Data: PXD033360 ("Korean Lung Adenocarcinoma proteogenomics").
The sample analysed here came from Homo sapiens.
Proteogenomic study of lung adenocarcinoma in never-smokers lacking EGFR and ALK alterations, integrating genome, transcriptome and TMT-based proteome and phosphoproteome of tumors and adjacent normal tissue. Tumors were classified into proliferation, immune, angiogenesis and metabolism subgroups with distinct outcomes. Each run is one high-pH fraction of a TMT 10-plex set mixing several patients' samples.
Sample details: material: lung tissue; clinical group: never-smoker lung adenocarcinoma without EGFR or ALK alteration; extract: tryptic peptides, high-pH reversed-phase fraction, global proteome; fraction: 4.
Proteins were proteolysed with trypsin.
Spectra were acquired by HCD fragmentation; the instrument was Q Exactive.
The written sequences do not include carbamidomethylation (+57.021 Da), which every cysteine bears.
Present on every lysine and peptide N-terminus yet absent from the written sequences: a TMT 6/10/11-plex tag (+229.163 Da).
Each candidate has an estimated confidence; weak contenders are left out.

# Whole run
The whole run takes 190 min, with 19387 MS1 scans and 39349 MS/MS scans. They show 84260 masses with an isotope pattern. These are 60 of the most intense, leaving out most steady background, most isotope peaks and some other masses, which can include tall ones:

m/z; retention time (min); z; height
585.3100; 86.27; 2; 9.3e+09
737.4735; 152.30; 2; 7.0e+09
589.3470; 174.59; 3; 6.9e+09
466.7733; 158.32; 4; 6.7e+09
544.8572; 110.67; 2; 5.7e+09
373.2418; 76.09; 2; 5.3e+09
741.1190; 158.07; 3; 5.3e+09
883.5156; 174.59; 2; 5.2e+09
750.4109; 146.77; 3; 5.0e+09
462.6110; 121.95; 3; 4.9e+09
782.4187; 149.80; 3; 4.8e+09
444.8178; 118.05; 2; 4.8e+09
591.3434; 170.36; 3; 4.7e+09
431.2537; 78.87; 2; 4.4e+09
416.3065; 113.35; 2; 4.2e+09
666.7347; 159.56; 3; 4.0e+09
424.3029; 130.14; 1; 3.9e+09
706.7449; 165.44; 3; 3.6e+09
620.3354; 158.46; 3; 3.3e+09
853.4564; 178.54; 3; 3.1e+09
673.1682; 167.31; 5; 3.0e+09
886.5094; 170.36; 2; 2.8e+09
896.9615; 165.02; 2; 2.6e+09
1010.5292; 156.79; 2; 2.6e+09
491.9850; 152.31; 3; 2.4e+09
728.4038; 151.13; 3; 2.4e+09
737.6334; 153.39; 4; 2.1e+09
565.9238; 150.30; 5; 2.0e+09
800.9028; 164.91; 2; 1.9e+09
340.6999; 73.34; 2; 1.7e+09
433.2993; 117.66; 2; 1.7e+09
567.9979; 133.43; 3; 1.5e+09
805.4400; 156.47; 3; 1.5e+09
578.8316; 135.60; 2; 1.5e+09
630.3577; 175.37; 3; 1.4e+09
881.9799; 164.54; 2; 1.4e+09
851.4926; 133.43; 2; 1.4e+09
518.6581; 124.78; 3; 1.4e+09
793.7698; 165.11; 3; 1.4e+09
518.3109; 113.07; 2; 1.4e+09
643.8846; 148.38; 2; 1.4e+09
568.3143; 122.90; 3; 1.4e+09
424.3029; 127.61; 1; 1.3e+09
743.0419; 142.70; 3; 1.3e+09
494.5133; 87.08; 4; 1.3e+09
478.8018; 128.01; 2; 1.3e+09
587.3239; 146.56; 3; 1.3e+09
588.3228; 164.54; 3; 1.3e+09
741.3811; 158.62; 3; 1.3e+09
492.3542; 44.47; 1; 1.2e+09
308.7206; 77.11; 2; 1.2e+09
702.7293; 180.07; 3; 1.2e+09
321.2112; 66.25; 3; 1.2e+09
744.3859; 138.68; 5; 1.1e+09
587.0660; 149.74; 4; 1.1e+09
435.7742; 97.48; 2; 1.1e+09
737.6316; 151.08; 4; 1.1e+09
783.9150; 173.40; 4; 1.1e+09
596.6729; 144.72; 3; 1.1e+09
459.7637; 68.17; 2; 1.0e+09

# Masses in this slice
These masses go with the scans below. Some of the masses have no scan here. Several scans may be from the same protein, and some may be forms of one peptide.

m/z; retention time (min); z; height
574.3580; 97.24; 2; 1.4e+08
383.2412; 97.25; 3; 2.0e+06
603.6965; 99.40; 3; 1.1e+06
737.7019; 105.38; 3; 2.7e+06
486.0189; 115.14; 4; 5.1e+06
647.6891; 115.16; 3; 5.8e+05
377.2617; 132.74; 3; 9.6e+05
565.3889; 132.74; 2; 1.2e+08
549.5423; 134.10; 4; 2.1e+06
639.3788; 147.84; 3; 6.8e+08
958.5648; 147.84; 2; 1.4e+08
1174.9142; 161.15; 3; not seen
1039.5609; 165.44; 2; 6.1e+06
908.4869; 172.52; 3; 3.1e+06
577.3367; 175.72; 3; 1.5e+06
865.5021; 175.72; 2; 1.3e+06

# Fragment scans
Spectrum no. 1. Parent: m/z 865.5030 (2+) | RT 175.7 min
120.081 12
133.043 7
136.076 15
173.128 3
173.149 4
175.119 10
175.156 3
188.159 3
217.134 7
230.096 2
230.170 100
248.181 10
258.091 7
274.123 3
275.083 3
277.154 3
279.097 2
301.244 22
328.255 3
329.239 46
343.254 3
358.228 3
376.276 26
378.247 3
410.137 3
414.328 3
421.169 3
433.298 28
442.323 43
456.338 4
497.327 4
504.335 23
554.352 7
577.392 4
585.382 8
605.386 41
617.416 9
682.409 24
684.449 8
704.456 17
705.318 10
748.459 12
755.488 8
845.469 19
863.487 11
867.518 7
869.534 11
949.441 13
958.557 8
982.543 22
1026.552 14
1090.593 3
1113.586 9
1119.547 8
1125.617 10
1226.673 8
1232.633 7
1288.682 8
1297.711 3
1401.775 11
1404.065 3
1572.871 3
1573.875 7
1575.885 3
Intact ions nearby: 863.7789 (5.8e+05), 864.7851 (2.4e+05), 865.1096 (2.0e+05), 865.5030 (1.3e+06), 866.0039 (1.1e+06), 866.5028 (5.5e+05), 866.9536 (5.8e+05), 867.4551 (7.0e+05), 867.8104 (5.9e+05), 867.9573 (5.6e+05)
Matched peaks: {"imm. Y": 136.076, "intact tag": 230.170, "internal LY": 277.154, "internal YD": 279.097, "a1": 301.244, "b1": 329.239, "y1": 376.276, "internal YDM": 410.137, "a2": 414.328, "y2": 433.298, "b2": 442.323, "y3": 504.335, "a3": 577.392, "b3": 605.386, "y4": 617.416, "b4": 704.456, "y5": 748.459, "y6-H2O": 845.469, "y6": 863.487, "b5": 867.518, "b6": 982.543, "y7": 1026.552, "b7": 1113.586, "y8": 1125.617, "b8": 1226.673, "y9": 1288.682, "b9": 1297.711, "y10": 1401.775}
Candidate: VLYVYDMLAGK
Confidence: 99%

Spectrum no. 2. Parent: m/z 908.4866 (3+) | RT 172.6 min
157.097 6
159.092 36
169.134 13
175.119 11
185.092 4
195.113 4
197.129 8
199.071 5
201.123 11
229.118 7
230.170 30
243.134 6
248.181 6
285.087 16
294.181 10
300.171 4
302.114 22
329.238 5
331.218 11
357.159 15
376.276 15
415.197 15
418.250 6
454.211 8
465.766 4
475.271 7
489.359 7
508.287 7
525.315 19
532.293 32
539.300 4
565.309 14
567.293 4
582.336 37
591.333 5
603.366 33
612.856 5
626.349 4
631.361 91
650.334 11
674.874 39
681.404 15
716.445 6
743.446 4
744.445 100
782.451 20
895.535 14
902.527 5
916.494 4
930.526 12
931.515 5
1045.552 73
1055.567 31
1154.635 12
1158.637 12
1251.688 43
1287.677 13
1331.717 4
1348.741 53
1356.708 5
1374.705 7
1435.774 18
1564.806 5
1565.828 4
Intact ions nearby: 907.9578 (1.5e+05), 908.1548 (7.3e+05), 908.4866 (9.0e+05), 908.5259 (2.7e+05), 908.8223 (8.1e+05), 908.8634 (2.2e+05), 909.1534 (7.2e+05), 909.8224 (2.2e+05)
Matched peaks: {"internal GV": 157.097, "imm. W": 159.092, "internal PV-CO": 169.134, "y1": 175.119, "internal SP": 185.092, "internal PP": 195.113, "internal PV": 197.129, "internal TV": 201.123, "internal DL": 229.118, "intact tag": 230.170, "internal LE": 243.134, "internal PPV": 294.181, "internal LW": 300.171, "internal WD": 302.114, "b1": 331.218, "internal PVC": 357.159, "internal LWD": 415.197, "b2": 418.250, "internal PPVC": 454.211, "b3": 475.271, "y5-NH3": 508.287, "y5": 525.315, "b4": 532.293, "y6-NH3": 565.309, "internal PPVCL": 567.293, "y6": 582.336, "a5": 603.366, "y12(2+)": 626.349, "b5": 631.361, "y13(2+)": 674.874, "y7": 681.404, "a6": 716.445, "b6": 744.445, "y8": 782.451, "y9": 895.535, "a7": 902.527, "b7": 930.526, "b8": 1045.552, "y10": 1055.567, "y11": 1154.635, "b9": 1158.637, "y12": 1251.688, "b10": 1287.677, "y13-NH3": 1331.717, "y13": 1348.741, "b11-H2O": 1356.708, "b11": 1374.705, "y14": 1435.774, "y15": 1564.806}
Candidate: TSGGVLWDLESPPVCLTVGPGPVR with an M+1 precursor
Confidence: 99%

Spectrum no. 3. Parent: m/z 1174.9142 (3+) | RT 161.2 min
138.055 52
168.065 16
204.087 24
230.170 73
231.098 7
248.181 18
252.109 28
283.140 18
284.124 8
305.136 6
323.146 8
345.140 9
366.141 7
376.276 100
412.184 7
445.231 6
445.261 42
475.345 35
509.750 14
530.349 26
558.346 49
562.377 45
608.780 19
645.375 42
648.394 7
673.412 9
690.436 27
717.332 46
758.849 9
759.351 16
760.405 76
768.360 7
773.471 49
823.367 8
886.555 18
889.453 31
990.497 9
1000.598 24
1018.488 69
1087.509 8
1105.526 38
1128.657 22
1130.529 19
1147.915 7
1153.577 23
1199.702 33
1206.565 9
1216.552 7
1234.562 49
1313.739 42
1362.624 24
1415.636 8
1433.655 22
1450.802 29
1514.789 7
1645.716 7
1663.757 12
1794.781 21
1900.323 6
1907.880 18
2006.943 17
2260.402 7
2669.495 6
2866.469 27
Matched peaks: {"intact tag": 230.170, "internal TE": 231.098, "internal HN": 252.109, "internal HNA": 323.146, "internal SEQ": 345.140, "y1": 376.276, "b2": 445.261, "y2": 475.345, "a3": 530.349, "b3": 558.346, "y3": 562.377, "b4": 645.375, "y4-NH3": 673.412, "y4": 690.436, "b5": 760.405, "y5-CH4SO": 773.471, "y6-CH4SO": 886.555, "b6": 889.453, "a7": 990.497, "y7-CH4SO": 1000.598, "b7": 1018.488, "b8-H2O": 1087.509, "b8": 1105.526, "y8-CH4SO": 1128.657, "y9-CH4SO": 1199.702, "a9": 1206.565, "b9-H2O": 1216.552, "b9": 1234.562, "y10-CH4SO": 1313.739, "b10": 1362.624, "b11": 1433.655, "y11-CH4SO": 1450.802, "y11": 1514.789, "b13": 1663.757, "b14": 1794.781, "b15": 1907.880, "b16": 2006.943}
Candidate: TNISDEESEQATEMLVHNAQNLM(ox)QSVK with an M+2 precursor
Confidence: 95%

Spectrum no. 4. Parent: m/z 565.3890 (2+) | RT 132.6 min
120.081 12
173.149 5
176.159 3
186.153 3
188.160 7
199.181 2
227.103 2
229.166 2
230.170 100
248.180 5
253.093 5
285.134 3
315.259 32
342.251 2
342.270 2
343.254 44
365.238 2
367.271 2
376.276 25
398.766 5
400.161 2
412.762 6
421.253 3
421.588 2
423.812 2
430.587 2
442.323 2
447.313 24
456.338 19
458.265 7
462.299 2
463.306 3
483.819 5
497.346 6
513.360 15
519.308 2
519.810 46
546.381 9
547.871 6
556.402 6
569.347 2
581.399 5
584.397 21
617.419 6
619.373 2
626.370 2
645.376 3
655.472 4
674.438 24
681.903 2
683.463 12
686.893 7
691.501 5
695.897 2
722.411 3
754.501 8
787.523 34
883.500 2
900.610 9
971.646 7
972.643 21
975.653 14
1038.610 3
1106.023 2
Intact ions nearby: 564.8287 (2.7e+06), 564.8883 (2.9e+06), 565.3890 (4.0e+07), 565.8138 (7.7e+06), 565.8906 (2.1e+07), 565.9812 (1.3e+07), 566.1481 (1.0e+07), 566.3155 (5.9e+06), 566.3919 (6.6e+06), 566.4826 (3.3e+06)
Matched peaks: {"intact tag": 230.170, "a1": 315.259, "b1": 343.254, "y1": 376.276, "y2": 447.313, "b2": 456.338, "b3": 513.360, "y3": 546.381, "a4": 556.402, "b4": 584.397, "y4": 617.419, "a5": 655.472, "y5": 674.438, "b5": 683.463, "b6": 754.501, "y6": 787.523}
Candidate: ILGAVAK
Confidence: 80%
Alternatives: IIGAVAK [15%]
Mass alone cannot separate the I and L versions.

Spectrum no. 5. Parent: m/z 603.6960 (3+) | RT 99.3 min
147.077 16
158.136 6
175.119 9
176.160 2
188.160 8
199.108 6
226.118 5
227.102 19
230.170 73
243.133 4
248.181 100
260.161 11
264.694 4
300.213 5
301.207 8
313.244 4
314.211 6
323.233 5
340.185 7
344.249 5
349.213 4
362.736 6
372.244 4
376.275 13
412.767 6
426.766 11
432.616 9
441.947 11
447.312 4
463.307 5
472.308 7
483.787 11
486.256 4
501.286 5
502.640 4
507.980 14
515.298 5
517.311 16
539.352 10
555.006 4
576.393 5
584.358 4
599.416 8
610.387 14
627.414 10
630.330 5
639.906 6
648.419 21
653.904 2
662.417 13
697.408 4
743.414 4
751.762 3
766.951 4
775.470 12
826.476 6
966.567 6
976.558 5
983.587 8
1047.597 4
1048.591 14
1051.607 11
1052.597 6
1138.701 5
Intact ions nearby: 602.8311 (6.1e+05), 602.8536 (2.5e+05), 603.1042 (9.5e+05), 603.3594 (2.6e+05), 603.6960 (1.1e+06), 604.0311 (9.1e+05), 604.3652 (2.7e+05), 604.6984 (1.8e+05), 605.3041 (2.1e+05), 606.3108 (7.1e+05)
Matched peaks: {"y1": 147.077, "intact tag": 230.170, "y2-NH3": 243.133, "y2": 260.161, "b4(2+)": 314.211, "internal PEL": 340.185, "b5(2+)": 362.736, "b6(2+)": 426.766, "b7(2+)": 483.787, "y4": 486.256, "b3-NH3": 539.352, "internal KPE": 584.358, "a4": 599.416, "b4-NH3": 610.387, "b4": 627.414, "b8-NH3(2+)": 653.904, "b8(2+)": 662.417, "b10-NH3(2+)": 766.951, "b10(2+)": 775.470, "b7": 966.567}
Candidate: RGLAPQNKPELQ
Confidence: 99%

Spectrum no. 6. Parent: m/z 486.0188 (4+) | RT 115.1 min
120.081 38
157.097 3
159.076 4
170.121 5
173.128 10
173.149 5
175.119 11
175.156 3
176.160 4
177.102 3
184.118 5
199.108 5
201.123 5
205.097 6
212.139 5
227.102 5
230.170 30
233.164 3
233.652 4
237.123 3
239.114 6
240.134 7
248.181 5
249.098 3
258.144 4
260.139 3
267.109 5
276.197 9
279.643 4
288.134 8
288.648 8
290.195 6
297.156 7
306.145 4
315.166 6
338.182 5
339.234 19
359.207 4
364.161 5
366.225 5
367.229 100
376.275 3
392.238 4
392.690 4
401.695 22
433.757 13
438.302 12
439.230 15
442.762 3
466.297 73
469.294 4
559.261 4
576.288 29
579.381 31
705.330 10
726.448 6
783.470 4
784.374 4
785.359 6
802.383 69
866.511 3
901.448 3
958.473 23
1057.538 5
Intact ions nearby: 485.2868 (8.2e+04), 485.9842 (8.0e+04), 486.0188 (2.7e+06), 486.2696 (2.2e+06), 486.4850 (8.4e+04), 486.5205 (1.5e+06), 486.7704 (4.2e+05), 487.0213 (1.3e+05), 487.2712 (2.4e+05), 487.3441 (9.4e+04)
Matched peaks: {"imm. F": 120.081, "internal VG": 157.097, "internal GT": 159.076, "internal TV-CO": 173.128, "y1": 175.119, "internal FG-CO": 177.102, "b1(2+)": 184.118, "internal PE-CO": 199.108, "internal TV": 201.123, "internal FG": 205.097, "internal PE": 227.102, "intact tag": 230.170, "b2(2+)": 233.652, "internal HT": 239.114, "internal GTV-H2O": 240.134, "internal EH-H2O": 249.098, "internal GTV": 258.144, "internal EH": 267.109, "y4-H2O(2+)": 279.643, "internal FGT-H2O": 288.134, "y4(2+)": 288.648, "b3(2+)": 290.195, "internal FGT": 306.145, "internal GTVG": 315.166, "y2": 338.182, "a1": 339.234, "internal PEH": 364.161, "b1": 367.229, "b5(2+)": 392.238, "y6-H2O(2+)": 392.690, "y6(2+)": 401.695, "b6-H2O(2+)": 433.757, "a2": 438.302, "y3": 439.230, "b6(2+)": 442.762, "b2": 466.297, "y4-NH3": 559.261, "y4": 576.288, "b3": 579.381, "y5": 705.330, "b4": 726.448, "b5": 783.470, "y6-H2O": 784.374, "y6-NH3": 785.359, "y6": 802.383, "b6-H2O": 866.511, "y7": 901.448, "y8": 958.473, "y9": 1057.538}
Candidate: HVLFGTVGVPEHTYR
Confidence: 99%

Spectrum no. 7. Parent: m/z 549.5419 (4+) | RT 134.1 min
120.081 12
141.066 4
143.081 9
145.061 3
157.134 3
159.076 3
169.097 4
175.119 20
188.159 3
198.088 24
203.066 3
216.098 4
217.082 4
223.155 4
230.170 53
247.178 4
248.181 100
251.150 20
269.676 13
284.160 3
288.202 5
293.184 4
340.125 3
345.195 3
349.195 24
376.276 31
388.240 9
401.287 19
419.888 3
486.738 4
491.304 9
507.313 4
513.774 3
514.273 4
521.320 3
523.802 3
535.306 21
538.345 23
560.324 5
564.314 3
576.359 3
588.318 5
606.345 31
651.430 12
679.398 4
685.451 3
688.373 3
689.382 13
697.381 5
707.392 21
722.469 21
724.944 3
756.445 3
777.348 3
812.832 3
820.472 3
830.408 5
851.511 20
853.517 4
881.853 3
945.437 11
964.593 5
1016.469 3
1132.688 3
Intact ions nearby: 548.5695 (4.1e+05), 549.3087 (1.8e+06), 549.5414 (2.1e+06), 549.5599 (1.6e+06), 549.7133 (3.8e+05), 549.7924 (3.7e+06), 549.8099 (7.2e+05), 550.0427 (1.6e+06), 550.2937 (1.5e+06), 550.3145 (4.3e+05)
Matched peaks: {"y1": 175.119, "intact tag": 230.170, "y4(2+)": 269.676, "y2": 288.202, "y3": 401.287, "y4-NH3": 521.320, "y4": 538.345, "y5": 651.430, "y6": 722.469, "y7": 851.511, "y8": 964.593, "y10": 1132.688}
Candidate: GSAADSEESPAIEAIHLLR
Confidence: 99%

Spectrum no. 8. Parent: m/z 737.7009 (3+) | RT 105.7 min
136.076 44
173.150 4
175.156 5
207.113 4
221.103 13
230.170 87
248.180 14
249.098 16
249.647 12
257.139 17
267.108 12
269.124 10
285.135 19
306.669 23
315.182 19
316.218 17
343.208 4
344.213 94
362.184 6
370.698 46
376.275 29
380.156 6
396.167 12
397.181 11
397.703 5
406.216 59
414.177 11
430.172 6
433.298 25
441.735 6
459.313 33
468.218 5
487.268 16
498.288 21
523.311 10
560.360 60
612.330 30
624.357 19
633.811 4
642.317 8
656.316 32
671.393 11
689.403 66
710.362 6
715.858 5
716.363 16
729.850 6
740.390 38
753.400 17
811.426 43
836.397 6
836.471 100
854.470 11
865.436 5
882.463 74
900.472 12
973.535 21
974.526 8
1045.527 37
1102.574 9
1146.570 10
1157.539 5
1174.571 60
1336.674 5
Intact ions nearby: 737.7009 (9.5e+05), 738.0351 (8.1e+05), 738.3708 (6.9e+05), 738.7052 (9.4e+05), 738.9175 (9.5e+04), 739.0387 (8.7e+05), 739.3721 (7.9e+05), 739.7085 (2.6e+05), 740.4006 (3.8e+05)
Matched peaks: {"imm. Y": 136.076, "intact tag": 230.170, "internal EH-H2O": 249.098, "internal HF-CO": 257.139, "internal EH": 267.108, "internal PGN": 269.124, "internal HF": 285.135, "a1": 316.218, "b1": 344.213, "y1": 376.275, "internal EHF-H2O": 396.167, "internal PGNQ": 397.181, "internal EHF": 414.177, "internal YEH": 430.172, "y5-H2O(2+)": 441.735, "y2-CH4SO": 459.313, "internal PGNQA": 468.218, "b3": 498.288, "y2": 523.311, "y3-CH4SO": 560.360, "b4": 612.330, "y3": 624.357, "b10(2+)": 656.316, "y4-CH4SO": 689.403, "b11(2+)": 729.850, "b5": 740.390, "y4": 753.400, "b6": 811.426, "y5-CH4SO": 836.471, "a7": 854.470, "b7-NH3": 865.436, "b7": 882.463, "y5": 900.472, "y6-CH4SO": 973.535, "b8": 1045.527, "y7-CH4SO": 1102.574, "a9": 1146.570, "b9-NH3": 1157.539, "b9": 1174.571, "y9-CH4SO": 1336.674}
Candidate: NPGNQAAYEHFETM(ox)K
Confidence: 99%

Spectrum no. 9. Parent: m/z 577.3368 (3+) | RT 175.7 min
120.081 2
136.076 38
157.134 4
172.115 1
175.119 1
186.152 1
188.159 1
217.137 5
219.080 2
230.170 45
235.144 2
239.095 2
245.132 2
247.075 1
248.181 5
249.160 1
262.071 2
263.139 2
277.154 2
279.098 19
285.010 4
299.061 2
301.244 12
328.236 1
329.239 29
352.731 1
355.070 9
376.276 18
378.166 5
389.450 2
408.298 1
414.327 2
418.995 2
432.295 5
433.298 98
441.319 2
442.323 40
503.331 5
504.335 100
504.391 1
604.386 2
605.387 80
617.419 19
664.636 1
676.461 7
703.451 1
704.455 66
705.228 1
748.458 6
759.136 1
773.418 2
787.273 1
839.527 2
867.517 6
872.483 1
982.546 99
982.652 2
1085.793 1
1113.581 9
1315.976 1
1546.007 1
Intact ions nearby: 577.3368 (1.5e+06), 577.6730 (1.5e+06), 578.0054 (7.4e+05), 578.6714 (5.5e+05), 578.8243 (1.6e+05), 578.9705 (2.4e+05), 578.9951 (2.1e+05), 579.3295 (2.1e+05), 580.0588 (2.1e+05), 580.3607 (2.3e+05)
The same neutral mass as scan 1, at another charge and at about the same time. Shared peaks include scan 1's b5, b6, b7, y1, y2, y3, y4 and y5.
Matched peaks: {"imm. Y": 136.076, "internal ML-CO": 217.137, "internal DM-CO": 219.080, "intact tag": 230.170, "internal YV-CO": 235.144, "internal ML": 245.132, "internal DM": 247.075, "internal LY-CO": 249.160, "internal YV": 263.139, "internal LY": 277.154, "internal YD": 279.098, "a1": 301.244, "b1": 329.239, "y1": 376.276, "internal VYD": 378.166, "a2": 414.327, "y2": 433.298, "b2": 442.323, "y3": 504.335, "b3": 605.387, "y4": 617.419, "a4": 676.461, "b4": 704.455, "y5": 748.458, "a5": 839.527, "b5": 867.517, "b6": 982.546, "b7": 1113.581}
Candidate: VLYVYDMLAGK
Confidence: 99%

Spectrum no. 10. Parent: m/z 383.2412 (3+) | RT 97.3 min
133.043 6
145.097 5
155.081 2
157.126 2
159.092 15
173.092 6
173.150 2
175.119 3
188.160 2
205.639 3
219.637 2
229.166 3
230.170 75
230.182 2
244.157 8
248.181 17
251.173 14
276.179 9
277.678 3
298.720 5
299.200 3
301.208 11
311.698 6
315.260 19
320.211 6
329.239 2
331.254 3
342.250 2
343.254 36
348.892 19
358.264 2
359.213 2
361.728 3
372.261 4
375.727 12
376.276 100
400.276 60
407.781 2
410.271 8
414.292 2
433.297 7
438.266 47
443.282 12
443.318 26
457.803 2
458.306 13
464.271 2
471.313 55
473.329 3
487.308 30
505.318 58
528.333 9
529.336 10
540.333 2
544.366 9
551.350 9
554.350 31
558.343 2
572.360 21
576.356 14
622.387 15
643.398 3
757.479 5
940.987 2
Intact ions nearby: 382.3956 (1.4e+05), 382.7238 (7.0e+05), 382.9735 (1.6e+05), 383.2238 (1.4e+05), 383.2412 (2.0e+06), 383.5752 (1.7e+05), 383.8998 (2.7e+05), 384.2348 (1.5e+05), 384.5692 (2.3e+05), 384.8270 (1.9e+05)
Matched peaks: {"internal AT-CO": 145.097, "internal AT-H2O": 155.081, "internal AT": 173.092, "intact tag": 230.170, "y2-H2O(2+)": 244.157, "a1": 315.260, "b1": 343.254, "y1-H2O": 358.264, "y1": 376.276, "b2": 400.276, "a3": 443.318, "b3": 471.313, "y2-H2O": 487.308, "y2": 505.318, "a4": 544.366, "b4-H2O": 554.350, "y3-H2O": 558.343, "b4": 572.360, "y3": 576.356, "b5": 643.398}
Candidate: LGATAEK
Confidence: 98%

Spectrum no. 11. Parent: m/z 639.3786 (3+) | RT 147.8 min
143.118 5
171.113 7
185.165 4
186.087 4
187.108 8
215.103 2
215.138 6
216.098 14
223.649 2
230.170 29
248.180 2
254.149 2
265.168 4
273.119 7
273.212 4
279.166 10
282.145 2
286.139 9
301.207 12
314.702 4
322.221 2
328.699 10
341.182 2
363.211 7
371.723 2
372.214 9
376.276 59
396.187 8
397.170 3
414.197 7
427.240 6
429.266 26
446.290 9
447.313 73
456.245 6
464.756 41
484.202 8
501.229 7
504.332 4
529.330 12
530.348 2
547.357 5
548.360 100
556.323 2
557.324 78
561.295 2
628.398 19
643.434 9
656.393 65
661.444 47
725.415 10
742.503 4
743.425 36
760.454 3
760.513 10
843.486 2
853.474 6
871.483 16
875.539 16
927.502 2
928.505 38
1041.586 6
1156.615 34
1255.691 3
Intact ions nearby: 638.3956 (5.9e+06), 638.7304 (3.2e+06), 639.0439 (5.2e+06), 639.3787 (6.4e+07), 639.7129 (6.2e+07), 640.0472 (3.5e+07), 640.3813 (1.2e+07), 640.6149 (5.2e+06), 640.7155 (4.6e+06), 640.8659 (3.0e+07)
Matched peaks: {"internal GL-CO": 143.118, "internal GL": 171.113, "internal QG": 186.087, "internal VS": 187.108, "internal DV": 215.103, "internal LT": 215.138, "internal SQ": 216.098, "intact tag": 230.170, "internal SQG": 273.119, "a1": 273.212, "internal GLD": 286.139, "b1": 301.207, "y4-H2O(2+)": 322.221, "y1": 376.276, "internal QGLD": 414.197, "b2": 429.266, "y2": 447.313, "a3": 529.330, "y3-H2O": 530.348, "y3": 548.360, "b3": 557.324, "a4": 628.398, "y4-H2O": 643.434, "b4": 656.393, "y4": 661.444, "b5-H2O": 725.415, "y5-H2O": 742.503, "b5": 743.425, "y5": 760.513, "a6": 843.486, "b6-H2O": 853.474, "b6": 871.483, "y6": 875.539, "b7": 928.505, "b8": 1041.586, "b9": 1156.615, "b10": 1255.691}
Candidate: AQQVSQGLDVLTAK
Confidence: 99%

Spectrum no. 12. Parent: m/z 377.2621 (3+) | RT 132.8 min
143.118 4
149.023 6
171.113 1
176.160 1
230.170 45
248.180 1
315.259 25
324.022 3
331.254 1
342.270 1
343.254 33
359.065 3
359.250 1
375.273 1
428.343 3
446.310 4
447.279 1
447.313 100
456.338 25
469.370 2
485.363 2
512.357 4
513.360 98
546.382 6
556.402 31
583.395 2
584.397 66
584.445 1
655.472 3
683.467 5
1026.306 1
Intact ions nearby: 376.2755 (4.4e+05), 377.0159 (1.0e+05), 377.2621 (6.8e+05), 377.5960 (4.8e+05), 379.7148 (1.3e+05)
Matched peaks: {"internal LG-CO": 143.118, "internal LG": 171.113, "intact tag": 230.170, "a1": 315.259, "b1": 343.254, "y1-NH3": 359.250, "a2": 428.343, "y2": 447.313, "b2": 456.338, "a3": 485.363, "b3": 513.360, "y3": 546.382, "a4": 556.402, "b4": 584.397, "a5": 655.472, "b5": 683.467}
Candidate: ILGAVAK
Confidence: 75%
Alternatives: IIGAVAK [15%]
Mass alone cannot separate the I and L versions.

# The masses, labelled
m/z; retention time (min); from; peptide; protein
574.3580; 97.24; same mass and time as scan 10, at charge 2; LGATAEK; VCL
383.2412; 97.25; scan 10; LGATAEK; VCL
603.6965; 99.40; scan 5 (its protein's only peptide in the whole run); RGLAPQNKPELQ; FAM107B (rests on one peptide)
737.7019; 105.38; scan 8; NPGNQAAYEHFETM(ox)K; VCL
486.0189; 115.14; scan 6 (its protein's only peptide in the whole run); HVLFGTVGVPEHTYR; THY1 (rests on one peptide)
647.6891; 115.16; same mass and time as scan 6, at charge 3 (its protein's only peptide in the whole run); HVLFGTVGVPEHTYR; THY1 (rests on one peptide)
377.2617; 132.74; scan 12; ILGAVAK (I or L uncertain); VCL (or a close relative)
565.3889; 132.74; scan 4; ILGAVAK (I or L uncertain); VCL (or a close relative)
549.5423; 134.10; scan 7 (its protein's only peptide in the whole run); GSAADSEESPAIEAIHLLR; ALAD (rests on one peptide)
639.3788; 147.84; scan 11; AQQVSQGLDVLTAK; VCL
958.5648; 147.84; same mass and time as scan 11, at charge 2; AQQVSQGLDVLTAK; VCL
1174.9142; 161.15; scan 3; TNISDEESEQATEMLVHNAQNLM(ox)QSVK with an M+2 precursor; VCL
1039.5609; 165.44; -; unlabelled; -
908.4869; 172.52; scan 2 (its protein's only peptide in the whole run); TSGGVLWDLESPPVCLTVGPGPVR with an M+1 precursor; ARHGEF10L (rests on one peptide)
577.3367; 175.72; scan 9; VLYVYDMLAGK; UTP18
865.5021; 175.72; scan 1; VLYVYDMLAGK; UTP18

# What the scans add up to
- Scans 3, 4, 8, 10, 11 and 12: 5 peptides of Vinculin (VCL, P18206). These scans cover residues 353-366, 640-646, 685-699, 824-830 and 1077-1103 of its 1134 residues. 1 of the peptides could also come from a close relative.